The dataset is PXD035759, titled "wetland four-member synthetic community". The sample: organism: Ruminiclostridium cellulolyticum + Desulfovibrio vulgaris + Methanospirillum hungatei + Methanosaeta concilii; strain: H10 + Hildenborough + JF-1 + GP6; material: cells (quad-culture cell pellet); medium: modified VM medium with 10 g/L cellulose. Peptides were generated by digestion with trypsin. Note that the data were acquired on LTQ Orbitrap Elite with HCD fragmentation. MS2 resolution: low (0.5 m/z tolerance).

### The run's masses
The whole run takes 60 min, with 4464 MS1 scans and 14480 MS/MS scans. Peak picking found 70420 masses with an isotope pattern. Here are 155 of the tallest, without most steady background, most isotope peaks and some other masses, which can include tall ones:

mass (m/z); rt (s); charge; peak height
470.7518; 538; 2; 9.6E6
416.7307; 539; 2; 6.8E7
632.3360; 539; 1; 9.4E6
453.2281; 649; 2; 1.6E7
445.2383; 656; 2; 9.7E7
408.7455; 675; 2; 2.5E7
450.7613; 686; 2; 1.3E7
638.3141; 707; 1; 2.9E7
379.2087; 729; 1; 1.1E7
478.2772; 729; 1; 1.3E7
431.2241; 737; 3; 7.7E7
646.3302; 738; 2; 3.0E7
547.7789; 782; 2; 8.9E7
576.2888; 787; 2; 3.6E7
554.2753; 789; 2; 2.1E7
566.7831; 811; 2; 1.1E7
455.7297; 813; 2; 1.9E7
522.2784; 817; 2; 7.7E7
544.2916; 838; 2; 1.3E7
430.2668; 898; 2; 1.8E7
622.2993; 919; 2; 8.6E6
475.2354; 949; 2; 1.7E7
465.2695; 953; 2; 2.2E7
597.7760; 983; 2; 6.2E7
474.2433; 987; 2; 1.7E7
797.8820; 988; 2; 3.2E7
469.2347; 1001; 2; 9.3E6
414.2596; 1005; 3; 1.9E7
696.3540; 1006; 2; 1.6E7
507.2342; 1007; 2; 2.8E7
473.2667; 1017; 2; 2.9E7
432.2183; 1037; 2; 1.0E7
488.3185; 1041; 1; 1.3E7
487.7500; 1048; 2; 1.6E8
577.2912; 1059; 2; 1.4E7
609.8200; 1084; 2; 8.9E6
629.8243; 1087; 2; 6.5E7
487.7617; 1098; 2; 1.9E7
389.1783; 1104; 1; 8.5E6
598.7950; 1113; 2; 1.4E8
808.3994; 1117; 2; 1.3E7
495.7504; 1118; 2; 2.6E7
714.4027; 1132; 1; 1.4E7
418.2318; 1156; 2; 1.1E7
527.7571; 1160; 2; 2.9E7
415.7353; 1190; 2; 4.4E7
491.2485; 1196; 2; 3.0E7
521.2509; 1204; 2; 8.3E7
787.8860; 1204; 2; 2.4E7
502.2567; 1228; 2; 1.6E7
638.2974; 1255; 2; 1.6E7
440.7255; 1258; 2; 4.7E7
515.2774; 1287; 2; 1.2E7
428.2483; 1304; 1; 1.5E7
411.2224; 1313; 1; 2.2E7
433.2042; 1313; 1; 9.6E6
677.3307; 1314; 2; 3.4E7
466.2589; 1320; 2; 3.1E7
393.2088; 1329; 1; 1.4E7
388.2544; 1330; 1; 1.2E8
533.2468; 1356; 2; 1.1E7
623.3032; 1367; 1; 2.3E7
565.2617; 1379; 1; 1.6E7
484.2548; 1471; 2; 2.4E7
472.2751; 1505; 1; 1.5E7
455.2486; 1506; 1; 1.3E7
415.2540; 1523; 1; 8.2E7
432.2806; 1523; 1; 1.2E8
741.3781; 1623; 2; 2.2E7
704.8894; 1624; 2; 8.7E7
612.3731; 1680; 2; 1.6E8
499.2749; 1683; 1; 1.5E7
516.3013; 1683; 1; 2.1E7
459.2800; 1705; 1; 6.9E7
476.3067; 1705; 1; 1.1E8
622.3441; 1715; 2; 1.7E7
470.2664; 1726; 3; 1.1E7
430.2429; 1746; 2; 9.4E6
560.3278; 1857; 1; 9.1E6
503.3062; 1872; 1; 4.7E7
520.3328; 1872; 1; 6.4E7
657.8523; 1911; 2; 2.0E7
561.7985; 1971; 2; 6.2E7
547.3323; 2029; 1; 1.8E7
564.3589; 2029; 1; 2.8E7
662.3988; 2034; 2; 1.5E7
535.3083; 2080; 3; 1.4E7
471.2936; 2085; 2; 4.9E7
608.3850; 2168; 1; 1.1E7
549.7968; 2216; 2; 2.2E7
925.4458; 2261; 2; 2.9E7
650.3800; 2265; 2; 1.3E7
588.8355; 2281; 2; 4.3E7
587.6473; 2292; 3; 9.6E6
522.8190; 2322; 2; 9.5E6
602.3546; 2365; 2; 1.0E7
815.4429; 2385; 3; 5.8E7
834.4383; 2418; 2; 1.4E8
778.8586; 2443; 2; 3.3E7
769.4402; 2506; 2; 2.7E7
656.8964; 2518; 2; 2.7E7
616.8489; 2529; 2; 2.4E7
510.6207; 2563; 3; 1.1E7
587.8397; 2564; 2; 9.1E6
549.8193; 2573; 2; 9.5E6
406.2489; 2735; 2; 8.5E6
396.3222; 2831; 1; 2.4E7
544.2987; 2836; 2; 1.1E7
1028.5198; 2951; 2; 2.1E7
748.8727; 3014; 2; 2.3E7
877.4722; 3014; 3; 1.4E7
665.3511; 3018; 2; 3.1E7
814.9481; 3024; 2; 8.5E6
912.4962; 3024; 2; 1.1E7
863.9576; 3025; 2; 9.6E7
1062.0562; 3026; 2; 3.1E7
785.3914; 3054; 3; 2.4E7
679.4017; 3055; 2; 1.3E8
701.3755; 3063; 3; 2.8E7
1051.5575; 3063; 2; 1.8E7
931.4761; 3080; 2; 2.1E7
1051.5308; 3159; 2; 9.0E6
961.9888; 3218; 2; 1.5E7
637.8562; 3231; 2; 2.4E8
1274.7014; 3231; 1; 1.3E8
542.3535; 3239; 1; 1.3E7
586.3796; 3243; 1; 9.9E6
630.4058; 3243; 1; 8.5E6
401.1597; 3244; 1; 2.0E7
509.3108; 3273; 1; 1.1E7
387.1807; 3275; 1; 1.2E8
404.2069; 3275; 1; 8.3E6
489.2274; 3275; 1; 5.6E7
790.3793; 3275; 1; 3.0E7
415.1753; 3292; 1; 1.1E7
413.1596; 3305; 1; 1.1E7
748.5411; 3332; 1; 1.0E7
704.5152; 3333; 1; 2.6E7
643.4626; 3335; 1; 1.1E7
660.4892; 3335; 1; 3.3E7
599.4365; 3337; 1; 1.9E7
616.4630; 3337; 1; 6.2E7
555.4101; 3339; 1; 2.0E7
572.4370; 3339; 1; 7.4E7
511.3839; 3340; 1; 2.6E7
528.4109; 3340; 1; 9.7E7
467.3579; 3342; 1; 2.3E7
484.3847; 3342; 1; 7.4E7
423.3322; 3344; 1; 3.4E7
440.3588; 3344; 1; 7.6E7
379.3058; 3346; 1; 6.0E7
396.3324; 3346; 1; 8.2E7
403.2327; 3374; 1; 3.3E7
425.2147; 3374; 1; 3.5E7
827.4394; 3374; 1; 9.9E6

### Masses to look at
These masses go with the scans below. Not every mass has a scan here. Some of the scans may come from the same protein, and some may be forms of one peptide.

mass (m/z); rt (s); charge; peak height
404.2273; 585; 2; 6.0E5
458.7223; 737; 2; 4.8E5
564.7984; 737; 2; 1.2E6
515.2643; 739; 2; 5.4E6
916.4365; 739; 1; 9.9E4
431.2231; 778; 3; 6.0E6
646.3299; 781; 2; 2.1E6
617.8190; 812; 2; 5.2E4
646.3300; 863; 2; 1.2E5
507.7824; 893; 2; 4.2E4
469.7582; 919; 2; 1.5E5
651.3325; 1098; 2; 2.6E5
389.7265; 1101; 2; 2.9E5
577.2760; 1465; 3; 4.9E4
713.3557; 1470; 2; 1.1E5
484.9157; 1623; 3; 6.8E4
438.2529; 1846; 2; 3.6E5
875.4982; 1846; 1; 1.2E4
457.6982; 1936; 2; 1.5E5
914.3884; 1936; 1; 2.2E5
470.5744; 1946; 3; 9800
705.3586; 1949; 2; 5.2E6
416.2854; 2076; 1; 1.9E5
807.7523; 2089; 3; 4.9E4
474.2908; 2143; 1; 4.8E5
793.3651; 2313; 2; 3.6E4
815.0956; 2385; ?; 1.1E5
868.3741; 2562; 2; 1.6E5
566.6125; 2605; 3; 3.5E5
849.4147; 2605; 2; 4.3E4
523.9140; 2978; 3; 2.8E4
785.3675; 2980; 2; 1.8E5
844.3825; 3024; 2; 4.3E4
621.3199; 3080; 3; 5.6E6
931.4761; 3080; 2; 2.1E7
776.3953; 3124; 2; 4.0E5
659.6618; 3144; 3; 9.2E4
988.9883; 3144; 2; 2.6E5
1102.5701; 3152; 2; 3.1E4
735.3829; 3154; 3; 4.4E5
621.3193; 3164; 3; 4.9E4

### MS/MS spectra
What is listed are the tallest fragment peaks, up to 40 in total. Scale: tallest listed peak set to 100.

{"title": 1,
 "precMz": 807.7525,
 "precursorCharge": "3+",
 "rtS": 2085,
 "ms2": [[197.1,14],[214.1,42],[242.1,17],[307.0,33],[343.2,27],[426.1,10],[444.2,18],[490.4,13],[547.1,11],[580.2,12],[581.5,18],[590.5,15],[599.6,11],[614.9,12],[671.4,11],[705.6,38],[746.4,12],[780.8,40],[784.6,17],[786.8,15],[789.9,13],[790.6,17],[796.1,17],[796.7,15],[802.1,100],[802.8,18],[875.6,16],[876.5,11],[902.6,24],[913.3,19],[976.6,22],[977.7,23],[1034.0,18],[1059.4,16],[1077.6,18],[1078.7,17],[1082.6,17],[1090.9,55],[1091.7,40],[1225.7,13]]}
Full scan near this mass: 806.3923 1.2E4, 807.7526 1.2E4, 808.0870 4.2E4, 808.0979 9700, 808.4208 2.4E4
Leading candidate: QILNENGVKNSFTTGM(ox)NITPVK
Confidence: 0.90
Alternative assignments: none in contention
Assigned peaks: 343.2 -> y3 +PVK | 444.2 -> y4 +T | 671.4 -> y6 +NI | 875.6 -> y8 +GM(ox) | 976.6 -> y9 +T | 1077.6 -> y10 +T | 1034.0 -> y19^2 | 1090.9 -> y20^2 +L | 242.1 -> b2 +QI | 599.6 -> b11^2 | 580.2 -> b5-18 | 590.5 -> b11-18^2 | 214.1 -> a2 | 802.1 -> p-18^3 | 876.5 -> y8 iso1

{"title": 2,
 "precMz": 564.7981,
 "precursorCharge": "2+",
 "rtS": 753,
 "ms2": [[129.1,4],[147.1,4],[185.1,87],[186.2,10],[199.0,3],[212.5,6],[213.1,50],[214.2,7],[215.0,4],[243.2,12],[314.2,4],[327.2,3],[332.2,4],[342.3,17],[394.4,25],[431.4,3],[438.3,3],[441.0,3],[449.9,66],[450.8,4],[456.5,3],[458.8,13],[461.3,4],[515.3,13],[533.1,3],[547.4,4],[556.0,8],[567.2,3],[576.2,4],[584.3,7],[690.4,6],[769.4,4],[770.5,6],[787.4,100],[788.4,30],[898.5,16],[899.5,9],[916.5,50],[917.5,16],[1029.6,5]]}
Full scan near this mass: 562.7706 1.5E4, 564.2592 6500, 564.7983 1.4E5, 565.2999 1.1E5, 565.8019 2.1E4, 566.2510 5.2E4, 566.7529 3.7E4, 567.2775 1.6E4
Leading candidate: VIEPNDEKGK
Confidence: 0.99
Alternative assignments: none in contention
Assigned peaks: 147.1 -> y1 +K | 332.2 -> y3 +KG | 461.3 -> y4 +E | 576.2 -> y5 +D | 690.4 -> y6 +N | 787.4 -> y7 +P | 394.4 -> y7^2 | 916.5 -> y8 +E | 458.8 -> y8^2 | 1029.6 -> y9 +I | 515.3 -> y9^2 | 213.1 -> b2 +VI | 342.3 -> b3 +E | 129.1 -> y1-18 | 770.5 -> y7-17 | 898.5 -> y8-18 | 449.9 -> y8-18^2 | 185.1 -> a2 | 556.0 -> p-18^2 | 788.4 -> y7 iso1 | 899.5 -> y8-18 iso1 | 917.5 -> y8 iso1

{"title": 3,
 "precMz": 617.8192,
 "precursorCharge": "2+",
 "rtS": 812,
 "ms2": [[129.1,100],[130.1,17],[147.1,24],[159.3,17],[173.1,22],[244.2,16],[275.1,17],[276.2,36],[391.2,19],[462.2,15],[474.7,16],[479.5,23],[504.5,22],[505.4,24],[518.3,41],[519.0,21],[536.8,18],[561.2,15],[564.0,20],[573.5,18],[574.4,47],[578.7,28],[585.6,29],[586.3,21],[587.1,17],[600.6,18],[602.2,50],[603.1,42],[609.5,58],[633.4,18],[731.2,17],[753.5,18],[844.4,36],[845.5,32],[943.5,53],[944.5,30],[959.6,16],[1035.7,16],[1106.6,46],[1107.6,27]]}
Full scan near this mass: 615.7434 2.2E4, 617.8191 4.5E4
Leading candidate: KYVIEPNDEK
Confidence: 0.99
Alternative assignments: none in contention
Assigned peaks: 147.1 -> y1 +K | 276.2 -> y2 +E | 505.4 -> y4 +ND | 602.2 -> y5 +P | 731.2 -> y6 +E | 844.4 -> y7 +I | 943.5 -> y8 +V | 1106.6 -> y9 +Y | 504.5 -> b4 | 633.4 -> b5 +E | 959.6 -> b8 +PND | 129.1 -> y1-18 | 275.1 -> b2-17 | 391.2 -> y3 or b3 | 944.5 -> y8 iso1 | 1107.6 -> y9 iso1

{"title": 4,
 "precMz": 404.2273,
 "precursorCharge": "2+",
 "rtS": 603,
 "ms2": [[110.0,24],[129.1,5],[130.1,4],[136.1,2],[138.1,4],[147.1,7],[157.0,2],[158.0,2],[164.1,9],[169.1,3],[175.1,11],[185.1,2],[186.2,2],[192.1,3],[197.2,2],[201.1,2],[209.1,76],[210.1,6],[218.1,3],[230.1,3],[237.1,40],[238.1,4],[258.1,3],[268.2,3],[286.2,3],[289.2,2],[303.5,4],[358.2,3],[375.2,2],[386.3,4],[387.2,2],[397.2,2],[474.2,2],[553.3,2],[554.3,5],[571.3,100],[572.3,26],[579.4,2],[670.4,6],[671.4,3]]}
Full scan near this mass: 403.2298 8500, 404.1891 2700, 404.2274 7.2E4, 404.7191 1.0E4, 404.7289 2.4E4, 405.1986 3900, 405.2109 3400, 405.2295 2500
Leading candidate: HVPVAER
Confidence: 0.99
Alternative assignments: none in contention
Assigned peaks: 175.1 -> y1 +R | 375.2 -> y3 +AE | 571.3 -> y5 +PV | 670.4 -> y6 +V | 237.1 -> b2 +HV | 158.0 -> y1-17 | 358.2 -> y3-17 | 553.3 -> y5-18 | 554.3 -> y5-17 | 209.1 -> a2 | 572.3 -> y5 iso1 | 671.4 -> y6 iso1

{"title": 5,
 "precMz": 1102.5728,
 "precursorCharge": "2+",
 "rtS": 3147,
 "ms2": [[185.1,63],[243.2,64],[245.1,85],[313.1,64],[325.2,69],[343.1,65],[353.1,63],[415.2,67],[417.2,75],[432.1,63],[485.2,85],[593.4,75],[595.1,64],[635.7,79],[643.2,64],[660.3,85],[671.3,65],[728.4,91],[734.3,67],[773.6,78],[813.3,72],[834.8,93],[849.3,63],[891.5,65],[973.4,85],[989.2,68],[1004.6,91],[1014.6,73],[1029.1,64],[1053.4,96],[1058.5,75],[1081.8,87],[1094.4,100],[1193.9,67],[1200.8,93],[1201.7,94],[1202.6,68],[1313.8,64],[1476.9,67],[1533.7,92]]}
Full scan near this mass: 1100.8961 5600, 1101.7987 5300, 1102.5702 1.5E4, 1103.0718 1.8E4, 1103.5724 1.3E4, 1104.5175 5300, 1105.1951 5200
Leading candidate: VKDAAWGYIADQILNENGVK
Confidence: 0.99
Alternative assignments: none in contention
Assigned peaks: 417.2 -> y4 | 660.3 -> y6 +NE | 773.6 -> y7 +L | 1014.6 -> y9 +QI | 1200.8 -> y11 +AD | 1313.8 -> y12 +I | 1476.9 -> y13 +Y | 1533.7 -> y14 +G | 989.2 -> y18^2 | 1053.4 -> y19^2 +K | 343.1 -> b3 +VKD | 485.2 -> b5 +AA | 671.3 -> b6 +W | 728.4 -> b7 +G | 891.5 -> b8 +Y | 1004.6 -> b9 +I | 325.2 -> b3-18 | 1094.4 -> p-17^2

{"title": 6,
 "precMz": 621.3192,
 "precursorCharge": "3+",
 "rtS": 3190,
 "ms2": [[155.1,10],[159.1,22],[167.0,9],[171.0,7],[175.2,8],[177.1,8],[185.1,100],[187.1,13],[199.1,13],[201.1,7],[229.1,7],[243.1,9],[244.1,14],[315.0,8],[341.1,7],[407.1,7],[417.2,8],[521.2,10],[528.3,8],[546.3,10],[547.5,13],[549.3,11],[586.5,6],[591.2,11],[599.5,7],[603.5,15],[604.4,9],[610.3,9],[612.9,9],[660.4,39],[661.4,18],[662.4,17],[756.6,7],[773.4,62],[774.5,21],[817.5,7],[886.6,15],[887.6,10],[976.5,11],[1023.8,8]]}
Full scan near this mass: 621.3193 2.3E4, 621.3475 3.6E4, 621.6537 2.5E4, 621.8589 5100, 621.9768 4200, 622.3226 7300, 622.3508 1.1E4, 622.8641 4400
Relative to scan 5, the neutral mass is about 342.20 Da lighter. Recurring here: scan 5's y4, y6 and y7. Shifted by that mass: that scan's b8 to 549.3 (b5 here).
Leading candidate: AAWGYIADQILNENGVK
Confidence: 0.90
Alternative assignments: none in contention
Assigned peaks: 417.2 -> y4 | 546.3 -> y5 +E | 660.4 -> y6 +N | 773.4 -> y7 +L | 886.6 -> y8 +I | 549.3 -> b5 | 976.5 -> b9 | 229.1 -> y2-17 | 528.3 -> y5-18 | 159.1 -> immonium W | 661.4 -> y6 iso1 | 774.5 -> y7 iso1 | 887.6 -> y8 iso1

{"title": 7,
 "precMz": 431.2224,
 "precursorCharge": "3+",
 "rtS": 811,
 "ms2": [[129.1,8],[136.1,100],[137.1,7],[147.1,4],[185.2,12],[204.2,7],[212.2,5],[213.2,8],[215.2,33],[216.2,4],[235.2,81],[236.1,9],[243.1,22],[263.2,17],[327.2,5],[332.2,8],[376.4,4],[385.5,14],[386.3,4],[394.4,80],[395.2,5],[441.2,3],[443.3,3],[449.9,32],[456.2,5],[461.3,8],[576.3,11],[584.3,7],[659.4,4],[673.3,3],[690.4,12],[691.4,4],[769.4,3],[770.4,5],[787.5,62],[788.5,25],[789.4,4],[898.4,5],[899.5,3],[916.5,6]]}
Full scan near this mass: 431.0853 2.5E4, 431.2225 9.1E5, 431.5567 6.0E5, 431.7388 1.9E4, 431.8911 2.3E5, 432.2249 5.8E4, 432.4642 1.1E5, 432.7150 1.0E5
Relative to scan 2, the neutral mass is about 163.06 Da heavier. The peaks in common include scan 2's y1, y3, y4, y5, y6, y7, y7^2 and y8. Moved by the same mass: scan 2's b2 to 376.4 (b3 here).
Leading candidate: YVIEPNDEKGK
Confidence: 0.99
Alternative assignments: none in contention
Assigned peaks: 147.1 -> y1 +K | 204.2 -> y2 +G | 332.2 -> y3 +K | 461.3 -> y4 +E | 576.3 -> y5 +D | 690.4 -> y6 +N | 787.5 -> y7 +P | 394.4 -> y7^2 | 916.5 -> y8 +E | 263.2 -> b2 +YV | 376.4 -> b3 +I | 129.1 -> y1-18 | 443.3 -> y4-18 | 769.4 -> y7-18 | 770.4 -> y7-17 | 385.5 -> y7-18^2 | 898.4 -> y8-18 | 449.9 -> y8-18^2 | 584.3 -> b5-18 | 235.2 -> a2 | 136.1 -> immonium Y | 691.4 -> y6 iso1 | 788.5 -> y7 iso1

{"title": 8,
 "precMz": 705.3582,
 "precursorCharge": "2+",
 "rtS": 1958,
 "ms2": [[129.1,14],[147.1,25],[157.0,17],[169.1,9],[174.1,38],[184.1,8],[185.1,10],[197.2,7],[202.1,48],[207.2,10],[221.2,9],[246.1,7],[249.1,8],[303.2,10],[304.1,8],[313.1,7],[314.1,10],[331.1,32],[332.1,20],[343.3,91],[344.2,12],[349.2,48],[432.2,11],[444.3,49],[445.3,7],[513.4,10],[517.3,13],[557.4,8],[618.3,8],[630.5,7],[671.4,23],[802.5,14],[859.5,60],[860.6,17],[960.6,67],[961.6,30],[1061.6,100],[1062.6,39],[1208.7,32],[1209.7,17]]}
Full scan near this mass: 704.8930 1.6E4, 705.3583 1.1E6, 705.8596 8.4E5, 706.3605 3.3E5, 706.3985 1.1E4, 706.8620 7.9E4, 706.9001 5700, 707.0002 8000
Against scan 1, the neutral mass is about 1011.53 Da lighter. Shared peaks include that scan's y3, y4 and y6.
Leading candidate: NSFTTGMNITPVK
Confidence: 0.99
Alternative assignments: none in contention
Assigned peaks: 147.1 -> y1 +K | 246.1 -> y2 +V | 343.3 -> y3 +P | 444.3 -> y4 +T | 557.4 -> y5 +I | 671.4 -> y6 +N | 802.5 -> y7 +M | 859.5 -> y8 +G | 960.6 -> y9 +T | 1061.6 -> y10 +T | 1208.7 -> y11 +F | 202.1 -> b2 +NS | 349.2 -> b3 +F | 129.1 -> y1-18 | 184.1 -> b2-18 | 185.1 -> b2-17 | 331.1 -> b3-18 | 432.2 -> b4-18 | 174.1 -> a2 | 445.3 -> y4 iso1 | 860.6 -> y8 iso1 | 961.6 -> y9 iso1 | 1062.6 -> y10 iso1 | 1209.7 -> y11 iso1

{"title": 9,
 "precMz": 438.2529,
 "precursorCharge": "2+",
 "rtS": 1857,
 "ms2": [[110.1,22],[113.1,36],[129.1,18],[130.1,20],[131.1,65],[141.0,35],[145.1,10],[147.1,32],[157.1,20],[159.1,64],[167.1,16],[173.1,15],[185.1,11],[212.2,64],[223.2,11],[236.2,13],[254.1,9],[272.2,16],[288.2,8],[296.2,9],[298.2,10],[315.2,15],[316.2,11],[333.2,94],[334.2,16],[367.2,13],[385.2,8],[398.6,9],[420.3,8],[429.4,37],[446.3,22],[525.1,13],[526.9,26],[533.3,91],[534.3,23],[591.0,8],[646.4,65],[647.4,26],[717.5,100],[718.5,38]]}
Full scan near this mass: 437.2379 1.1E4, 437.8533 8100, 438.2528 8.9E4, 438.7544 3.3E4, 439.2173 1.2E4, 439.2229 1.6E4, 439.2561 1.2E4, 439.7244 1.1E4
Leading candidate: GTALSIWK
Confidence: 0.99
Alternative assignments: none in contention
Assigned peaks: 147.1 -> y1 +K | 333.2 -> y2 +W | 446.3 -> y3 +I | 533.3 -> y4 +S | 646.4 -> y5 +L | 717.5 -> y6 +A | 129.1 -> y1-18 | 141.0 -> b2-18 | 212.2 -> b3-18 | 131.1 -> a2 | 315.2 -> y2-18 or a4 | 429.4 -> p-18^2 | 534.3 -> y4 iso1 | 647.4 -> y5 iso1 | 718.5 -> y6 iso1

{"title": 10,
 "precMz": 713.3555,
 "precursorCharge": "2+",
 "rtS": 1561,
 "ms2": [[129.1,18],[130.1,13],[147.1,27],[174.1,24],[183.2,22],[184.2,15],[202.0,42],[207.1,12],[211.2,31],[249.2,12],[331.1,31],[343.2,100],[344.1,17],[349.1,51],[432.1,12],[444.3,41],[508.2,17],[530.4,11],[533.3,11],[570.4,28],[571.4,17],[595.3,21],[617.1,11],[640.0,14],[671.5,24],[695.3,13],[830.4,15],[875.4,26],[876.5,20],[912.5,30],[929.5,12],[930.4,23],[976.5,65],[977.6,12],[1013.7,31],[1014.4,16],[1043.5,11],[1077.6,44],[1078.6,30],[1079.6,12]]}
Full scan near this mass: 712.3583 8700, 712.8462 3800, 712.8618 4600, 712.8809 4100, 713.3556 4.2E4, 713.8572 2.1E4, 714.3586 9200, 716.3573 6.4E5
Relative to scan 8, this peptide measures about 15.99 Da heavier. Recurring here: scan 8's b2, b3, y1, y3, y4 and y6. Shifted by that mass: that scan's y8 to 875.4, y9 to 976.5, y10 to 1077.6.
Leading candidate: NSFTTGM(ox)NITPVK
Confidence: 0.99
Alternative assignments: none in contention
Assigned peaks: 147.1 -> y1 +K | 343.2 -> y3 +PV | 444.3 -> y4 +T | 671.5 -> y6 +NI | 875.4 -> y8 +GM(ox) | 976.5 -> y9 +T | 1077.6 -> y10 +T | 202.0 -> b2 +NS | 349.1 -> b3 +F | 129.1 -> y1-18 | 530.4 -> y10-18^2 | 331.1 -> b3-18 | 533.3 -> b5-18 | 174.1 -> a2 | 977.6 -> y9 iso1 | 1078.6 -> y10 iso1

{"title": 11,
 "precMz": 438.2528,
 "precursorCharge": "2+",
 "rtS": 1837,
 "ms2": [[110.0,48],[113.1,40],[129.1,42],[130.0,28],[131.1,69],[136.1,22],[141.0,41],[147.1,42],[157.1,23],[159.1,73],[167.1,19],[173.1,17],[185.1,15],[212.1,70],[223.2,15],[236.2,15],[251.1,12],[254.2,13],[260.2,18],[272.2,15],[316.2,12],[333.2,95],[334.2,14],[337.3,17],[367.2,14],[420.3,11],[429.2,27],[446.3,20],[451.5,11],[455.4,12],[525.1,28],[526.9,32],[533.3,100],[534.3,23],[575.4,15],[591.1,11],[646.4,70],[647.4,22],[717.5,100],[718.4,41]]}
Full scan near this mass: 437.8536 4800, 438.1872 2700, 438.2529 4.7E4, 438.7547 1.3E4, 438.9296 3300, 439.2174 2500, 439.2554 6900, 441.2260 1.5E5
Same precursor as scan 9 and at about the same time. Shared peaks include that scan's y1, y2, y3, y4, y5 and y6.
Leading candidate: GTALSIWK
Confidence: 0.99
Alternative assignments: none in contention
Assigned peaks: 147.1 -> y1 +K | 333.2 -> y2 +W | 446.3 -> y3 +I | 533.3 -> y4 +S | 646.4 -> y5 +L | 717.5 -> y6 +A | 129.1 -> y1-18 | 316.2 -> y2-17 | 141.0 -> b2-18 | 212.1 -> b3-18 | 131.1 -> a2 | 534.3 -> y4 iso1 | 647.4 -> y5 iso1 | 718.4 -> y6 iso1

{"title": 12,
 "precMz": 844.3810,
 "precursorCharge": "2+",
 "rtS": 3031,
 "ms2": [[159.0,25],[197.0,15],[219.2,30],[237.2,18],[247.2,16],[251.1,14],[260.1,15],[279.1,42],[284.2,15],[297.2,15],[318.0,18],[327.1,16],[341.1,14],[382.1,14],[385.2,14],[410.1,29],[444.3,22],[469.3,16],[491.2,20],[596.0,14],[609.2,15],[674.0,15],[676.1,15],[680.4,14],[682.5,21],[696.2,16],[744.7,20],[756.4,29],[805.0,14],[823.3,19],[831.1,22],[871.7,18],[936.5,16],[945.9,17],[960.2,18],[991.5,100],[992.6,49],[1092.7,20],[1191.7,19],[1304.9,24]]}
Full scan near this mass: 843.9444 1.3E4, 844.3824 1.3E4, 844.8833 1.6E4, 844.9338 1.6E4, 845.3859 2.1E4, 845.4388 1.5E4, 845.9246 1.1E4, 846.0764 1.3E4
Leading candidate: YDMWTPAWNASFAK
Confidence: 0.90
Alternative assignments: none in contention
Assigned peaks: 823.3 -> y7 | 991.5 -> y9 +PA | 1092.7 -> y10 +T | 279.1 -> b2 +YD | 410.1 -> b3 +M | 596.0 -> b4 +W | 251.1 -> a2 | 382.1 -> a3 | 159.0 -> immonium W | 992.6 -> y9 iso1

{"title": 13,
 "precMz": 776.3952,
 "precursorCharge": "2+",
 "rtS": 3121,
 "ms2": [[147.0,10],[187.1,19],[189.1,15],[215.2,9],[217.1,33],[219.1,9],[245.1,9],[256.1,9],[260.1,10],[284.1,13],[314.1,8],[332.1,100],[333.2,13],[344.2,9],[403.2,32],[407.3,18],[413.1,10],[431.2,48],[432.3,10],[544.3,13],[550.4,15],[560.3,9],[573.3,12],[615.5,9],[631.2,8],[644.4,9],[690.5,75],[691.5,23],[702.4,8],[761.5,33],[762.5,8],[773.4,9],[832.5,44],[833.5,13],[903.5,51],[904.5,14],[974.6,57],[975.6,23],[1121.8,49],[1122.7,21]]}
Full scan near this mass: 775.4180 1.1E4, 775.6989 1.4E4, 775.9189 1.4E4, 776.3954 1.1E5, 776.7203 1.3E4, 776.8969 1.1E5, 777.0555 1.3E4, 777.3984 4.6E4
Leading candidate: SEDVFAAAAPWFLK
Confidence: 0.99
Alternative assignments: none in contention
Assigned peaks: 147.0 -> y1 +K | 260.1 -> y2 +L | 407.3 -> y3 +F | 690.5 -> y5 +PW | 761.5 -> y6 +A | 832.5 -> y7 +A | 903.5 -> y8 +A | 974.6 -> y9 +A | 1121.8 -> y10 +F | 217.1 -> b2 +SE | 332.1 -> b3 +D | 431.2 -> b4 +V | 314.1 -> b3-18 | 413.1 -> b4-18 | 560.3 -> b5-18 | 631.2 -> b6-18 | 702.4 -> b7-18 | 773.4 -> b8-18 | 189.1 -> a2 | 403.2 -> a4 | 432.3 -> b4 iso1 | 691.5 -> y5 iso1 | 762.5 -> y6 iso1 | 833.5 -> y7 iso1 | 904.5 -> y8 iso1 | 975.6 -> y9 iso1 | 1122.7 -> y10 iso1

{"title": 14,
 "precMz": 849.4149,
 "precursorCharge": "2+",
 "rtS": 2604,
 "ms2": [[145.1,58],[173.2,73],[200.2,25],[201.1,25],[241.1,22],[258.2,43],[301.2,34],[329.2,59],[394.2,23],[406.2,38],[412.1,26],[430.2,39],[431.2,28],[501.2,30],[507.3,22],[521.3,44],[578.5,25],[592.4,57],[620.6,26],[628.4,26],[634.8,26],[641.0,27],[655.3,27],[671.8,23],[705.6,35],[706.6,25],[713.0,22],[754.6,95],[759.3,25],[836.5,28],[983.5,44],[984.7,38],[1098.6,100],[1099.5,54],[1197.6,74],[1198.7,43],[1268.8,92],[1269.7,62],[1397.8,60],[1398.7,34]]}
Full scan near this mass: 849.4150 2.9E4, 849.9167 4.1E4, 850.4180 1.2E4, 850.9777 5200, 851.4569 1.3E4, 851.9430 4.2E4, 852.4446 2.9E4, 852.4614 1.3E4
Leading candidate: TAQEAVDFMIADMKK
Confidence: 0.99
Alternative assignments: none in contention
Assigned peaks: 406.2 -> y3 +MKK | 521.3 -> y4 +D | 592.4 -> y5 +A | 705.6 -> y6 +I | 836.5 -> y7 +M | 983.5 -> y8 +F | 1098.6 -> y9 +D | 1197.6 -> y10 +V | 1268.8 -> y11 +A | 634.8 -> y11^2 | 1397.8 -> y12 +E | 173.2 -> b2 +TA | 301.2 -> b3 +Q | 430.2 -> b4 +E | 501.2 -> b5 +A | 412.1 -> b4-18 | 145.1 -> a2 | 1099.5 -> y9 iso1 | 1198.7 -> y10 iso1 | 1269.7 -> y11 iso1 | 1398.7 -> y12 iso1

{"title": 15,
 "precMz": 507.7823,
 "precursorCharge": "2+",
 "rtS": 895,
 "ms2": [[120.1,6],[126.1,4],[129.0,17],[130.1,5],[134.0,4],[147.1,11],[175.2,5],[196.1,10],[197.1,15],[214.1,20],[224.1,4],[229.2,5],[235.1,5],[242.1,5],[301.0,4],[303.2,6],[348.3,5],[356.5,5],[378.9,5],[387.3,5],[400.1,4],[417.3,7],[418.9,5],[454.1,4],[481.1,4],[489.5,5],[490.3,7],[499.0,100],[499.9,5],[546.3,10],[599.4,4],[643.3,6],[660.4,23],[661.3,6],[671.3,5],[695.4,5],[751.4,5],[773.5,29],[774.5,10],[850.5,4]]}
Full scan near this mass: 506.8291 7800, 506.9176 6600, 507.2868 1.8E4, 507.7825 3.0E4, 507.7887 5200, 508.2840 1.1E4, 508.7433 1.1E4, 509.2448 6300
Relative to scan 6, the neutral mass is about 847.39 Da lighter. Shared peaks include scan 6's y4, y5, y6 and y7.
Leading candidate: QILNENGVK
Confidence: 0.99
Alternative assignments: none in contention
Assigned peaks: 147.1 -> y1 +K | 303.2 -> y3 +GV | 417.3 -> y4 +N | 546.3 -> y5 +E | 660.4 -> y6 +N | 773.5 -> y7 +L | 387.3 -> y7^2 | 242.1 -> b2 +QI | 129.0 -> y1-18 | 229.2 -> y2-17 | 643.3 -> y6-17 | 224.1 -> b2-18 | 695.4 -> b6-17 | 751.4 -> b7-18 | 850.5 -> b8-18 | 214.1 -> a2 | 499.0 -> p-18^2 | 661.3 -> y6 iso1 | 774.5 -> y7 iso1

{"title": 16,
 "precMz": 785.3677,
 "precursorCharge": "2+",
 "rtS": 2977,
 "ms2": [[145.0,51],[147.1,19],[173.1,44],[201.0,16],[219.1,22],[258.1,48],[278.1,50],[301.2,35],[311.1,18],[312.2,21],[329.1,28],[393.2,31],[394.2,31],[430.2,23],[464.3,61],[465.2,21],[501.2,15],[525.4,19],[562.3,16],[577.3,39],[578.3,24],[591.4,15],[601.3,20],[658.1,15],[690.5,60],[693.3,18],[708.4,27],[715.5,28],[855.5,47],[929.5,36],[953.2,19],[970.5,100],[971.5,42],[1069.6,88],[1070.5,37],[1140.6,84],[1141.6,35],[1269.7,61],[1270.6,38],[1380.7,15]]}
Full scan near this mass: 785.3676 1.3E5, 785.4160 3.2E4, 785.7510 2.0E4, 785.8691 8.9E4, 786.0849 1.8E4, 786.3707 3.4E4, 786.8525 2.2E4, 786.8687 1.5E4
Relative to scan 14, this peptide measures about 128.09 Da lighter. The peaks in common include scan 14's b2, b3, b4 and b5. Moved by the same mass: that scan's y3 to 278.1 (y2 here), y4 to 393.2 (y3 here), y5 to 464.3 (y4 here), y6 to 577.3 (y5 here), y7 to 708.4 (y6 here).
Leading candidate: TAQEAVDFMIADMK
Confidence: 0.99
Alternative assignments: none in contention
Assigned peaks: 147.1 -> y1 +K | 278.1 -> y2 +M | 393.2 -> y3 +D | 464.3 -> y4 +A | 577.3 -> y5 +I | 708.4 -> y6 +M | 855.5 -> y7 +F | 970.5 -> y8 +D | 1069.6 -> y9 +V | 1140.6 -> y10 +A | 1269.7 -> y11 +E | 173.1 -> b2 +TA | 301.2 -> b3 +Q | 430.2 -> b4 +E | 501.2 -> b5 +A | 715.5 -> b7 +VD | 1380.7 -> y12-17 | 145.0 -> a2 | 465.2 -> y4 iso1 | 971.5 -> y8 iso1 | 1070.5 -> y9 iso1 | 1141.6 -> y10 iso1 | 1270.6 -> y11 iso1

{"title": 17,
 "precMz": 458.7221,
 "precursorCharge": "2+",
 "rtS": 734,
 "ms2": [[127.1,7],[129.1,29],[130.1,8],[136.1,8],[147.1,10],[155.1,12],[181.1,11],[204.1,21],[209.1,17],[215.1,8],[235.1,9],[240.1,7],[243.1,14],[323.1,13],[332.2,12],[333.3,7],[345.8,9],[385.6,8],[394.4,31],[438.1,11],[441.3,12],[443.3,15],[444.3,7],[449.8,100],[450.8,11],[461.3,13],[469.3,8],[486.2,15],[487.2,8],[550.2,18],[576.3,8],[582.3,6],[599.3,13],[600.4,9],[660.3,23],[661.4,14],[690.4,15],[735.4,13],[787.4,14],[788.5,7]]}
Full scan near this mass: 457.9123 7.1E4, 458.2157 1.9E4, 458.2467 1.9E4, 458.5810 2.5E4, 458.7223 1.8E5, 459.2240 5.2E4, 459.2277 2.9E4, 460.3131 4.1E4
Relative to scan 2, this peptide measures about 212.15 Da lighter. The two peak together, so the shorter may have broken off the longer in the ion source. The peaks in common include that scan's y1, y3, y4, y5, y6, y7 and y7^2.
Leading candidate: EPNDEKGK
Confidence: 0.99
Alternative assignments: none in contention
Assigned peaks: 147.1 -> y1 +K | 204.1 -> y2 +G | 332.2 -> y3 +K | 461.3 -> y4 +E | 576.3 -> y5 +D | 690.4 -> y6 +N | 345.8 -> y6^2 | 787.4 -> y7 +P | 394.4 -> y7^2 | 129.1 -> y1-18 | 443.3 -> y4-18 | 209.1 -> b2-18 | 323.1 -> b3-18 | 438.1 -> b4-18 | 449.8 -> p-18^2 | 788.5 -> y7 iso1

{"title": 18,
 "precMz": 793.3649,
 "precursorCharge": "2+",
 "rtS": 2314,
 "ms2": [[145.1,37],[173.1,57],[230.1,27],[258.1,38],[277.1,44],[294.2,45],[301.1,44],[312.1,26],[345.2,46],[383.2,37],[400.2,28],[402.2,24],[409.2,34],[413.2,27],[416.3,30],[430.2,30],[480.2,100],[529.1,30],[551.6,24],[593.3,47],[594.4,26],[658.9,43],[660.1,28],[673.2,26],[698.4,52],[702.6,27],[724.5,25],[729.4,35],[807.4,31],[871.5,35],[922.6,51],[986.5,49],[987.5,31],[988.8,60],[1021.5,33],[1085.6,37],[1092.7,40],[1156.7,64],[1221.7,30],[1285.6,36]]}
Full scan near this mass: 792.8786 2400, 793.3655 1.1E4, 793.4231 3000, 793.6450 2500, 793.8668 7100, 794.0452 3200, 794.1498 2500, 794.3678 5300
Relative to scan 16, the neutral mass is about 15.99 Da heavier. Recurring here: that scan's b2, b3 and b4. Shifted by that mass: that scan's y2 to 294.2, y3 to 409.2, y4 to 480.2, y5 to 593.3, y6 to 724.5.
Leading candidate: TAQEAVDFMIADM(ox)K
Confidence: 0.99
Alternative assignments: none in contention
Assigned peaks: 294.2 -> y2 +M(ox)K | 409.2 -> y3 +D | 480.2 -> y4 +A | 593.3 -> y5 +I | 724.5 -> y6 +M | 871.5 -> y7 +F | 986.5 -> y8 +D | 1085.6 -> y9 +V | 1156.7 -> y10 +A | 1285.6 -> y11 +E | 173.1 -> b2 +TA | 301.1 -> b3 +Q | 430.2 -> b4 +E | 413.2 -> b4-17 | 145.1 -> a2 | 402.2 -> a4 | 987.5 -> y8 iso1

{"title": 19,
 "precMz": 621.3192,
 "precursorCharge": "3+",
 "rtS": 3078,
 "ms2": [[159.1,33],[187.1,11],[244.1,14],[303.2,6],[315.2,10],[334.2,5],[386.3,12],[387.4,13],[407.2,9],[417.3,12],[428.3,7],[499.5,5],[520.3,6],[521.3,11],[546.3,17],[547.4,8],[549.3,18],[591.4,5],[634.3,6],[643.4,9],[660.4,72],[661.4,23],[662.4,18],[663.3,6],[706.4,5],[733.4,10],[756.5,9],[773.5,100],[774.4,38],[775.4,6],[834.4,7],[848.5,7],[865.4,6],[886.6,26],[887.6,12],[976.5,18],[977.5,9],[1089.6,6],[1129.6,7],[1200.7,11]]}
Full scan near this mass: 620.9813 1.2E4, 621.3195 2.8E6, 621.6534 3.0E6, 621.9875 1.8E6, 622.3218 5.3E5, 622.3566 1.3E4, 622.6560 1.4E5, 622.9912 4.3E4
The same precursor as scan 6, but 2 min earlier. Recurring here: scan 6's b5, b9, y4, y5, y6, y7 and y8.
Leading candidate: AAWGYIADQILNENGVK
Confidence: 0.99
Alternative assignments: none in contention
Assigned peaks: 303.2 -> y3 +GVK | 417.3 -> y4 +N | 546.3 -> y5 +E | 660.4 -> y6 +N | 773.5 -> y7 +L | 387.4 -> y7^2 | 886.6 -> y8 +I | 1129.6 -> y10 +DQ | 1200.7 -> y11 +A | 386.3 -> b4 | 549.3 -> b5 +Y | 733.4 -> b7 +IA | 848.5 -> b8 +D | 976.5 -> b9 +Q | 1089.6 -> b10 +I | 643.4 -> y6-17 | 756.5 -> y7-17 | 521.3 -> a5 | 634.3 -> a6 | 159.1 -> immonium W | 547.4 -> y5 iso1 | 661.4 -> y6 iso1 | 774.4 -> y7 iso1 | 887.6 -> y8 iso1 | 977.5 -> b9 iso1

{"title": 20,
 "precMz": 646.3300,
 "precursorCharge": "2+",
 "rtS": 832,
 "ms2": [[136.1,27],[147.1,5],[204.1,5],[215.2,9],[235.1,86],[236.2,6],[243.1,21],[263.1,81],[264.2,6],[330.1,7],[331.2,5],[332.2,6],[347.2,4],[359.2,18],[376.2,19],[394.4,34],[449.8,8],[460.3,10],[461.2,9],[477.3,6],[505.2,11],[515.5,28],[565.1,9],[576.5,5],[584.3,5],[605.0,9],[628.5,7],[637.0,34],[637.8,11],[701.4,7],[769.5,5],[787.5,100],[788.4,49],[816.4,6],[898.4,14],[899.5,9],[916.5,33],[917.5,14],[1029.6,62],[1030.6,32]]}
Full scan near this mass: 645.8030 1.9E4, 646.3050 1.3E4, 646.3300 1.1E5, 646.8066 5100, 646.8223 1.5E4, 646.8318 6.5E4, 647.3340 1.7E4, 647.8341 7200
Same neutral mass as scan 7, in a different charge state and at about the same time. Recurring here: scan 7's b3, y1, y2, y3, y4, y7, y7^2 and y8.
Leading candidate: YVIEPNDEKGK
Confidence: 0.99
Alternative assignments: none in contention
Assigned peaks: 147.1 -> y1 +K | 204.1 -> y2 +G | 332.2 -> y3 +K | 461.2 -> y4 +E | 787.5 -> y7 +PND | 394.4 -> y7^2 | 916.5 -> y8 +E | 1029.6 -> y9 +I | 515.5 -> y9^2 | 565.1 -> y10^2 +V | 263.1 -> b2 +YV | 376.2 -> b3 +I | 505.2 -> b4 +E | 769.5 -> y7-18 | 898.4 -> y8-18 | 449.8 -> y8-18^2 | 359.2 -> b3-17 | 584.3 -> b5-18 | 235.1 -> a2 | 477.3 -> a4 | 637.0 -> p-18^2 | 788.4 -> y7 iso1 | 899.5 -> y8-18 iso1 | 917.5 -> y8 iso1 | 1030.6 -> y9 iso1

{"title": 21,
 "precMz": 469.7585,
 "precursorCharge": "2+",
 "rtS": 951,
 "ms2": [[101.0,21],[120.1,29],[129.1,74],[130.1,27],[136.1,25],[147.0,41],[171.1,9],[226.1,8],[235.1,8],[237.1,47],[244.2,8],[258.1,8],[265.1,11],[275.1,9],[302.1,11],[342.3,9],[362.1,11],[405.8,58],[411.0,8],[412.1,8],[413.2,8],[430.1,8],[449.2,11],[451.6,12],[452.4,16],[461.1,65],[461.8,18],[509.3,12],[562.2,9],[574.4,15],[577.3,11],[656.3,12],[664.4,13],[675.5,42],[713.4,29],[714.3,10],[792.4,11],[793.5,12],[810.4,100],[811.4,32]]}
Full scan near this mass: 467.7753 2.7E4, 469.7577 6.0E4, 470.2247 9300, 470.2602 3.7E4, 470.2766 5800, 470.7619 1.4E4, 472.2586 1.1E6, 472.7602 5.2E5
Leading candidate: KPGFFSQK
Confidence: 0.99
Alternative assignments: none in contention
Assigned peaks: 147.0 -> y1 +K | 275.1 -> y2 +Q | 362.1 -> y3 +S | 509.3 -> y4 +F | 656.3 -> y5 +F | 713.4 -> y6 +G | 810.4 -> y7 +P | 405.8 -> y7^2 | 226.1 -> b2 +KP | 430.1 -> b4 +GF | 577.3 -> b5 +F | 664.4 -> b6 +S | 792.4 -> b7 +Q | 129.1 -> y1-18 | 258.1 -> y2-17 | 265.1 -> b3-18 | 412.1 -> b4-18 | 413.2 -> b4-17 | 101.0 -> a1 | 461.1 -> p-18^2 | 120.1 -> immonium F | 714.3 -> y6 iso1 | 811.4 -> y7 iso1

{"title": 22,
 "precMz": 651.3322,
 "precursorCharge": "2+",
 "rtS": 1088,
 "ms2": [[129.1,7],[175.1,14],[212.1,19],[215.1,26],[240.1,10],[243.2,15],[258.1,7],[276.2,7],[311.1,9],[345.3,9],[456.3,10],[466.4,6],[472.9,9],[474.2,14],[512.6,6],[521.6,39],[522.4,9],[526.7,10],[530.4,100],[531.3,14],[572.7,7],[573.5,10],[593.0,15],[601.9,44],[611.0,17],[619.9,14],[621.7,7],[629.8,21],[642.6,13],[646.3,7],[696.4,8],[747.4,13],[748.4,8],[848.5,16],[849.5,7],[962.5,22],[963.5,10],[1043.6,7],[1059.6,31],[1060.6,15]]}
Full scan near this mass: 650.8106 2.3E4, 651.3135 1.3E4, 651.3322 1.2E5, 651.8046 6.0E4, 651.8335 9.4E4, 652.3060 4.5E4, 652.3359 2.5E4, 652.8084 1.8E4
Leading candidate: LEPNTTDAALEK
Confidence: 0.99
Alternative assignments: none in contention
Assigned peaks: 276.2 -> y2 +EK | 531.3 -> y5 +AAL | 646.3 -> y6 +D | 747.4 -> y7 +T | 848.5 -> y8 +T | 962.5 -> y9 +N | 1059.6 -> y10 +P | 530.4 -> y10^2 | 243.2 -> b2 +LE | 129.1 -> y1-18 | 258.1 -> y2-18 | 472.9 -> y9-18^2 | 215.1 -> a2 | 642.6 -> p-18^2 | 748.4 -> y7 iso1 | 849.5 -> y8 iso1 | 963.5 -> y9 iso1 | 1060.6 -> y10 iso1

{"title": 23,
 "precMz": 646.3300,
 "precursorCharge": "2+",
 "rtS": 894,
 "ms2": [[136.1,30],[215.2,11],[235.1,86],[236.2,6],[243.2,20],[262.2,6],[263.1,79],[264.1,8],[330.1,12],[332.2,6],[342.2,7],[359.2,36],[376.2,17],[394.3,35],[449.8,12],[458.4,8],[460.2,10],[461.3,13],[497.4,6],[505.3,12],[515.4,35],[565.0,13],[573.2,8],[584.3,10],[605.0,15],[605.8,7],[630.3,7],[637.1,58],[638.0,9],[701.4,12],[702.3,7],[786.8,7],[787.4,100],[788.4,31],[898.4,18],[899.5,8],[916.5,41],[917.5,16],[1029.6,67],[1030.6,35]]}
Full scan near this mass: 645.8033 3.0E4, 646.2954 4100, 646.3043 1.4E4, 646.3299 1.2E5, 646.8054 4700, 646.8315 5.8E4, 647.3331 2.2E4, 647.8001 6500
Same precursor as scan 20. Recurring here: that scan's y3, y4, y7, y7^2, y8, y9, y9^2 and y10^2.
Leading candidate: YVIEPNDEKGK
Confidence: 0.99
Alternative assignments: none in contention
Assigned peaks: 332.2 -> y3 +KGK | 461.3 -> y4 +E | 787.4 -> y7 +PND | 394.3 -> y7^2 | 916.5 -> y8 +E | 1029.6 -> y9 +I | 515.4 -> y9^2 | 565.0 -> y10^2 +V | 263.1 -> b2 +YV | 376.2 -> b3 +I | 505.3 -> b4 +E | 573.2 -> b10^2 | 898.4 -> y8-18 | 449.8 -> y8-18^2 | 584.3 -> b5-18 | 235.1 -> a2 | 637.1 -> p-18^2 | 788.4 -> y7 iso1 | 917.5 -> y8 iso1 | 1030.6 -> y9 iso1

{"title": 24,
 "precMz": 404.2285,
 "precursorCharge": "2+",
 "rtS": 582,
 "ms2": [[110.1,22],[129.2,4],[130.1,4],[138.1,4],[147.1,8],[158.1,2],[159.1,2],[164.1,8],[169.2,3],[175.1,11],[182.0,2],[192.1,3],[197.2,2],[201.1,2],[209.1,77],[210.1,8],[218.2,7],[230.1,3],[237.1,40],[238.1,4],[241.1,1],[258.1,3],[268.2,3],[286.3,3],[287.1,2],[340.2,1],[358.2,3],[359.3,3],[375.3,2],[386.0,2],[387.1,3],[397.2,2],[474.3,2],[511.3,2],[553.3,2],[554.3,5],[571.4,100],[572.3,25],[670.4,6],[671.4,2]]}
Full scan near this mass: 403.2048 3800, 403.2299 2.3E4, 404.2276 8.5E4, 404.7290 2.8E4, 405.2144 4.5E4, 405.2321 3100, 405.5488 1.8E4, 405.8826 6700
The same precursor as scan 4 and at about the same time. Shared peaks include scan 4's b2, y1, y3, y5 and y6.
Leading candidate: HVPVAER
Confidence: 0.99
Alternative assignments: none in contention
Assigned peaks: 175.1 -> y1 +R | 375.3 -> y3 +AE | 571.4 -> y5 +PV | 670.4 -> y6 +V | 237.1 -> b2 +HV | 358.2 -> y3-17 | 554.3 -> y5-17 | 209.1 -> a2 | 572.3 -> y5 iso1 | 671.4 -> y6 iso1

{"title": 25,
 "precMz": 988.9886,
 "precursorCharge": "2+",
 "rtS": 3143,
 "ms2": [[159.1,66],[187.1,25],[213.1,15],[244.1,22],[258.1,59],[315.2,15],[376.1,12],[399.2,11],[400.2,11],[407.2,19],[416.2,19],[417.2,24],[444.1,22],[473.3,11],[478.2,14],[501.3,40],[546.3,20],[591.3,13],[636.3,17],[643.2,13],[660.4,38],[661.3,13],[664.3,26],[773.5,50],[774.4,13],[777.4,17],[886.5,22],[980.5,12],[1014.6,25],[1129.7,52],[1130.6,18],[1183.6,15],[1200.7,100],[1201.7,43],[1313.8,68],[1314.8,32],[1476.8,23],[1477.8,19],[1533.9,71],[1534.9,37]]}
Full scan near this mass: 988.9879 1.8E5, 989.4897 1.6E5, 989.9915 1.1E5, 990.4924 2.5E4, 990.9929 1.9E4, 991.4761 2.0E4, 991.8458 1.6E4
Relative to scan 6, this peptide measures about 115.03 Da heavier. Recurring here: scan 6's y4, y5, y6, y7 and y8. Moved by the same mass: that scan's b5 to 664.3 (b6 here).
Leading candidate: DAAWGYIADQILNENGVK
Confidence: 0.99
Alternative assignments: none in contention
Assigned peaks: 417.2 -> y4 | 546.3 -> y5 +E | 660.4 -> y6 +N | 773.5 -> y7 +L | 886.5 -> y8 +I | 1014.6 -> y9 +Q | 1129.7 -> y10 +D | 1200.7 -> y11 +A | 1313.8 -> y12 +I | 1476.8 -> y13 +Y | 1533.9 -> y14 +G | 187.1 -> b2 +DA | 258.1 -> b3 +A | 444.1 -> b4 +W | 501.3 -> b5 +G | 664.3 -> b6 +Y | 777.4 -> b7 +I | 399.2 -> y4-18 | 400.2 -> y4-17 | 1183.6 -> y11-17 | 416.2 -> a4 | 473.3 -> a5 | 636.3 -> a6 | 661.3 -> y6 iso1 | 774.4 -> y7 iso1 | 1130.6 -> y10 iso1 | 1201.7 -> y11 iso1 | 1314.8 -> y12 iso1 | 1477.8 -> y13 iso1 | 1534.9 -> y14 iso1

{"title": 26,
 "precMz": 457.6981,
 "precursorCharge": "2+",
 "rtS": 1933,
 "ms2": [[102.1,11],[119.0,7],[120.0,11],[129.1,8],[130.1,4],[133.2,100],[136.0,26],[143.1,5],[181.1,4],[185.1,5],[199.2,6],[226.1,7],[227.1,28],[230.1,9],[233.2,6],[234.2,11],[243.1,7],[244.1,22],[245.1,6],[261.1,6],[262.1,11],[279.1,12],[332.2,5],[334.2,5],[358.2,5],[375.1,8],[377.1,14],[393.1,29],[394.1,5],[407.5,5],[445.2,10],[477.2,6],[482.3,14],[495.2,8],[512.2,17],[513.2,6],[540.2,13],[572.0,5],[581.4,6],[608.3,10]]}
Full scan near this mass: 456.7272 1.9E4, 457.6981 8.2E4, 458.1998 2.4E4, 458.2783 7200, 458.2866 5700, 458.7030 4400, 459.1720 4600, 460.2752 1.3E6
Leading candidate: YDNFLEN
Confidence: 0.98
Alternative assignments: none in contention
Assigned peaks: 133.2 -> y1 +N | 262.1 -> y2 +E | 279.1 -> b2 +YD | 393.1 -> b3 +N | 540.2 -> b4 +F | 244.1 -> y2-18 | 358.2 -> y3-17 | 261.1 -> b2-18 | 512.2 -> a4 | 120.0 -> immonium F | 394.1 -> b3 iso1

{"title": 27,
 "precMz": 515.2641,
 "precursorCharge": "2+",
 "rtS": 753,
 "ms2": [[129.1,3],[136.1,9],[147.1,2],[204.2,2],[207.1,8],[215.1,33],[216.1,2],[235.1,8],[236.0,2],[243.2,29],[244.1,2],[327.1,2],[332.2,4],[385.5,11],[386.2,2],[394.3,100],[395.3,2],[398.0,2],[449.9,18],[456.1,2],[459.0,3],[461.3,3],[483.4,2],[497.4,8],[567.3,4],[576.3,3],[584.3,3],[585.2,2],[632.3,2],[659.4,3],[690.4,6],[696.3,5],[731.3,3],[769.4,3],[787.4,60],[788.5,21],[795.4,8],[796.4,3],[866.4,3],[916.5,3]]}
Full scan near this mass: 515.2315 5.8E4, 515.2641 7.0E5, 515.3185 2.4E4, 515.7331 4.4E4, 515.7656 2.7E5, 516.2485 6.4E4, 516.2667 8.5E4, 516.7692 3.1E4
Against scan 2, this peptide measures about 99.07 Da lighter. The two peak together, so the shorter may have broken off the longer in the ion source. The peaks in common include that scan's y3, y4, y5, y6, y7, y7^2, y8 and y8^2. Shifted by that mass: scan 2's b3 to 243.2 (b2 here).
Leading candidate: IEPNDEKGK
Confidence: 0.99
Alternative assignments: none in contention
Assigned peaks: 147.1 -> y1 +K | 204.2 -> y2 +G | 332.2 -> y3 +K | 461.3 -> y4 +E | 576.3 -> y5 +D | 690.4 -> y6 +N | 787.4 -> y7 +P | 394.3 -> y7^2 | 916.5 -> y8 +E | 459.0 -> y8^2 | 243.2 -> b2 +IE | 129.1 -> y1-18 | 769.4 -> y7-18 | 385.5 -> y7-18^2 | 449.9 -> y8-18^2 | 866.4 -> b8-17 | 215.1 -> a2 | 788.5 -> y7 iso1

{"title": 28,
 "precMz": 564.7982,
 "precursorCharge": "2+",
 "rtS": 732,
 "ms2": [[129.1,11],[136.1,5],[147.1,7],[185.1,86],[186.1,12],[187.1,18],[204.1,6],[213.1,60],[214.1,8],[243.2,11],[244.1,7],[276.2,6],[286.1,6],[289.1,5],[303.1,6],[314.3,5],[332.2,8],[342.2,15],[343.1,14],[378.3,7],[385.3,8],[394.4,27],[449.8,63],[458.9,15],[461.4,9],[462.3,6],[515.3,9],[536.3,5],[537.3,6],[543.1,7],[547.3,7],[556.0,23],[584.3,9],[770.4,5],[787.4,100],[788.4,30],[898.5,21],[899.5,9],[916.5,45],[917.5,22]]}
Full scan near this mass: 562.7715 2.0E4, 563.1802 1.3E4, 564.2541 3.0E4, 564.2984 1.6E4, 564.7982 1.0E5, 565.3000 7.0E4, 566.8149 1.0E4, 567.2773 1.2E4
The same precursor as scan 2 and at about the same time. Shared peaks include scan 2's y1, y3, y4, y7, y7^2, y8, y8^2 and y9^2.
Leading candidate: VIEPNDEKGK
Confidence: 0.99
Alternative assignments: none in contention
Assigned peaks: 147.1 -> y1 +K | 204.1 -> y2 +G | 332.2 -> y3 +K | 461.4 -> y4 +E | 787.4 -> y7 +PND | 394.4 -> y7^2 | 916.5 -> y8 +E | 458.9 -> y8^2 | 515.3 -> y9^2 +I | 213.1 -> b2 +VI | 342.2 -> b3 +E | 129.1 -> y1-18 | 187.1 -> y2-17 | 770.4 -> y7-17 | 385.3 -> y7-18^2 | 898.5 -> y8-18 | 449.8 -> y8-18^2 | 536.3 -> b5-17 | 185.1 -> a2 | 556.0 -> p-18^2 | 788.4 -> y7 iso1 | 899.5 -> y8-18 iso1 | 917.5 -> y8 iso1

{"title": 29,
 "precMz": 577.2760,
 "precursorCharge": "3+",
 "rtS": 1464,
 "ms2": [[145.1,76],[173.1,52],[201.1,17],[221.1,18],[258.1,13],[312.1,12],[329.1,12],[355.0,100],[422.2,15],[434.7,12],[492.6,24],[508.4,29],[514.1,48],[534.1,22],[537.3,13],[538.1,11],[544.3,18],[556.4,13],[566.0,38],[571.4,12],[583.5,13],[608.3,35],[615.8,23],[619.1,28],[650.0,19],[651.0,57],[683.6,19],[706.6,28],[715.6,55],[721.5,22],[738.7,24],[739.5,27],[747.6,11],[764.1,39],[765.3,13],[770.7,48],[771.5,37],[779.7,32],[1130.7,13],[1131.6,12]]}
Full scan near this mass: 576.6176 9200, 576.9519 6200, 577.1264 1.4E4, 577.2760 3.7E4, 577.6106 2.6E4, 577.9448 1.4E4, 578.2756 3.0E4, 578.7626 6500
Compared with scan 14, the neutral mass is about 31.99 Da heavier. Recurring here: that scan's b2. Shifted by that mass, divided by the ion's charge: that scan's y9 to 1130.7, y11^2 to 651.0.
Leading candidate: TAQEAVDFM(ox)IADM(ox)KK
Confidence: 0.99
Alternative assignments: none in contention
Assigned peaks: 422.2 -> y3 +M(ox)KK | 537.3 -> y4 +D | 608.3 -> y5 +A | 721.5 -> y6 +I | 508.4 -> y8^2 +FM(ox) | 1130.7 -> y9 +D | 566.0 -> y9^2 | 615.8 -> y10^2 +V | 651.0 -> y11^2 +A | 715.6 -> y12^2 +E | 779.7 -> y13^2 +Q | 173.1 -> b2 +TA | 706.6 -> y12-18^2 | 145.1 -> a2 | 434.7 -> y7^2 or y11^3 | 571.4 -> p-18^3

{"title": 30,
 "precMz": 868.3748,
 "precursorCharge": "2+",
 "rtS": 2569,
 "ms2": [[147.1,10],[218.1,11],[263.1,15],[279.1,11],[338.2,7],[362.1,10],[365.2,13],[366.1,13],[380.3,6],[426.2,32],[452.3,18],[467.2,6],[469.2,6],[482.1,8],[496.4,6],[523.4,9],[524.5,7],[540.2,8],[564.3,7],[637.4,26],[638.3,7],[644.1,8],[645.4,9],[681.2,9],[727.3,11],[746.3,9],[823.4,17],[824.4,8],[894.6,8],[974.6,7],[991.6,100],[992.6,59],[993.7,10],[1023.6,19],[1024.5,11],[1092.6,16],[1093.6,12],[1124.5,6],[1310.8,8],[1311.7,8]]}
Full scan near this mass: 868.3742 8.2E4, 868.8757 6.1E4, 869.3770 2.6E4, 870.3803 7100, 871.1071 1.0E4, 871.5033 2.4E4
Relative to scan 12, this peptide measures about 47.99 Da heavier. Shared peaks include scan 12's b2, y7, y9 and y10. Shifted by that mass: that scan's b4 to 644.1.
Leading candidate: YDM(ox)W(diox)TPAWNASFAK
Confidence: 0.90
Alternative assignments: none in contention
Assigned peaks: 147.1 -> y1 +K | 218.1 -> y2 +A | 365.2 -> y3 +F | 452.3 -> y4 +S | 523.4 -> y5 +A | 637.4 -> y6 +N | 823.4 -> y7 +W | 894.6 -> y8 +A | 991.6 -> y9 +P | 496.4 -> y9^2 | 1092.6 -> y10 +T | 1310.8 -> y11 +W(diox) | 279.1 -> b2 +YD | 426.2 -> b3 +M(ox) | 644.1 -> b4 +W(diox) | 974.6 -> y9-17 | 727.3 -> b5-18 | 638.3 -> y6 iso1 | 992.6 -> y9 iso1 | 1093.6 -> y10 iso1 | 1311.7 -> y11 iso1

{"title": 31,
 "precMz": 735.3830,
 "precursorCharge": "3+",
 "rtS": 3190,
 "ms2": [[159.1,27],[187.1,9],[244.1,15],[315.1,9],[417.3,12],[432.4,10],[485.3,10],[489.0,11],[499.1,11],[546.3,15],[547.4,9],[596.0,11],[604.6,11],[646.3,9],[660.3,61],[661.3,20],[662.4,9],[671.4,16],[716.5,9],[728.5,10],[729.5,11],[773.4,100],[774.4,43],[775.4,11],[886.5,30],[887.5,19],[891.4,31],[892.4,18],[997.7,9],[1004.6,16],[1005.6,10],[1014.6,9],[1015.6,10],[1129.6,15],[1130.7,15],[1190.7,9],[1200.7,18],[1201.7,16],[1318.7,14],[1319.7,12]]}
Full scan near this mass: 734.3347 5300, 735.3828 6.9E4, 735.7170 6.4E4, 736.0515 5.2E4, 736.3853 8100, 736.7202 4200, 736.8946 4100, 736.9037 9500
The same neutral mass as scan 5, at another charge. Shared peaks include that scan's b7, b8, b9, y4, y6, y7, y9 and y11.
Leading candidate: VKDAAWGYIADQILNENGVK
Confidence: 0.99
Alternative assignments: none in contention
Assigned peaks: 417.3 -> y4 | 546.3 -> y5 +E | 660.3 -> y6 +N | 773.4 -> y7 +L | 886.5 -> y8 +I | 1014.6 -> y9 +Q | 1129.6 -> y10 +D | 1200.7 -> y11 +A | 485.3 -> b5 | 671.4 -> b6 +W | 728.5 -> b7 +G | 891.4 -> b8 +Y | 1004.6 -> b9 +I | 1190.7 -> b11 +AD | 596.0 -> b11^2 | 1318.7 -> b12 +Q | 716.5 -> b13^2 +I | 997.7 -> y9-17 | 729.5 -> p-18^3 | 159.1 -> immonium W | 661.3 -> y6 iso1 | 774.4 -> y7 iso1 | 887.5 -> y8 iso1 | 892.4 -> b8 iso1 | 1005.6 -> b9 iso1 | 1201.7 -> y11 iso1 | 1319.7 -> b12 iso1

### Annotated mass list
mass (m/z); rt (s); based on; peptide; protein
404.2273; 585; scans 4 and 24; HVPVAER; Desulfoferrodoxin (B8I299)
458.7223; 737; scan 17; EPNDEKGK; Extracellular solute-binding protein family 1 (B8I424)
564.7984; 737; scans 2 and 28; VIEPNDEKGK; Extracellular solute-binding protein family 1 (B8I424)
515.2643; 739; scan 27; IEPNDEKGK; Extracellular solute-binding protein family 1 (B8I424)
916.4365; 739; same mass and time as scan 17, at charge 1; EPNDEKGK; Extracellular solute-binding protein family 1 (B8I424)
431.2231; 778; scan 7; YVIEPNDEKGK; Extracellular solute-binding protein family 1 (B8I424)
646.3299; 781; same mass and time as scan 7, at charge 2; YVIEPNDEKGK; Extracellular solute-binding protein family 1 (B8I424)
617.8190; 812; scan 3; KYVIEPNDEK; Extracellular solute-binding protein family 1 (B8I424)
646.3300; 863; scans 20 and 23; YVIEPNDEKGK; Extracellular solute-binding protein family 1 (B8I424)
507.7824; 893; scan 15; QILNENGVK; Extracellular solute-binding protein family 1 (B8I424)
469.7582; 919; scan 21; KPGFFSQK; Extracellular solute-binding protein family 1 (B8I424)
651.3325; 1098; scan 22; LEPNTTDAALEK; Desulfoferrodoxin (B8I299)
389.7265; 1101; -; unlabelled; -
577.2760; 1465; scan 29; TAQEAVDFM(ox)IADM(ox)KK; Extracellular solute-binding protein family 1 (B8I424)
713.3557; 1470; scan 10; NSFTTGM(ox)NITPVK; Extracellular solute-binding protein family 1 (B8I424)
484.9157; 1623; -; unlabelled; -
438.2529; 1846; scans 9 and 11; GTALSIWK; Extracellular solute-binding protein family 1 (B8I424)
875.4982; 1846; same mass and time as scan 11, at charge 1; GTALSIWK; Extracellular solute-binding protein family 1 (B8I424)
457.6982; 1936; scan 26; YDNFLEN; Extracellular solute-binding protein family 1 (B8I424)
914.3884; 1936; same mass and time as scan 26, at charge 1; YDNFLEN; Extracellular solute-binding protein family 1 (B8I424)
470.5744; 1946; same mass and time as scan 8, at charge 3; NSFTTGMNITPVK; Extracellular solute-binding protein family 1 (B8I424)
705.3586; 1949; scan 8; NSFTTGMNITPVK; Extracellular solute-binding protein family 1 (B8I424)
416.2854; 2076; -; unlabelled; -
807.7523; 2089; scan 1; QILNENGVKNSFTTGM(ox)NITPVK; Extracellular solute-binding protein family 1 (B8I424)
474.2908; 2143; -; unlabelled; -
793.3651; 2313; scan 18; TAQEAVDFMIADM(ox)K; Extracellular solute-binding protein family 1 (B8I424)
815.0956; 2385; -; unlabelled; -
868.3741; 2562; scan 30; YDM(ox)W(diox)TPAWNASFAK; Extracellular solute-binding protein family 1 (B8I424)
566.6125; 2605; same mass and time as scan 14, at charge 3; TAQEAVDFMIADMKK; Extracellular solute-binding protein family 1 (B8I424)
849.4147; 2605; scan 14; TAQEAVDFMIADMKK; Extracellular solute-binding protein family 1 (B8I424)
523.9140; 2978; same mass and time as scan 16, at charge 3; TAQEAVDFMIADMK; Extracellular solute-binding protein family 1 (B8I424)
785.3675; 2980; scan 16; TAQEAVDFMIADMK; Extracellular solute-binding protein family 1 (B8I424)
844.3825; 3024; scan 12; YDMWTPAWNASFAK; Extracellular solute-binding protein family 1 (B8I424)
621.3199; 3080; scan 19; AAWGYIADQILNENGVK; Extracellular solute-binding protein family 1 (B8I424)
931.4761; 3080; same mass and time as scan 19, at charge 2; AAWGYIADQILNENGVK; Extracellular solute-binding protein family 1 (B8I424)
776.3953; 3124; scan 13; SEDVFAAAAPWFLK; Extracellular solute-binding protein family 1 (B8I424)
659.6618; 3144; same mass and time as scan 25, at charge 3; DAAWGYIADQILNENGVK; Extracellular solute-binding protein family 1 (B8I424)
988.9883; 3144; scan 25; DAAWGYIADQILNENGVK; Extracellular solute-binding protein family 1 (B8I424)
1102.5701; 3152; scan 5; VKDAAWGYIADQILNENGVK; Extracellular solute-binding protein family 1 (B8I424)
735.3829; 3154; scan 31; VKDAAWGYIADQILNENGVK; Extracellular solute-binding protein family 1 (B8I424)
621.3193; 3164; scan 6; AAWGYIADQILNENGVK; Extracellular solute-binding protein family 1 (B8I424)

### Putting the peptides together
- Scans 1, 2, 3, 5, 6, 7, 8, 9, 10, 11, 12, 13, 14, 15, 16, 17, 18, 19, 20, 21, 23, 25, 26, 27, 28, 29, 30 and 31: 18 peptides of Extracellular solute-binding protein family 1 (Ccel_2112, B8I424). These scans cover residues 271-309, 326-333, 337-369, 374-381, 409-415 and 429-443 of its 449 residues.
- Scans 4, 22 and 24: 2 peptides of Desulfoferrodoxin (Ccel_3474, B8I299). These scans cover residues 37-55 of its 126 residues.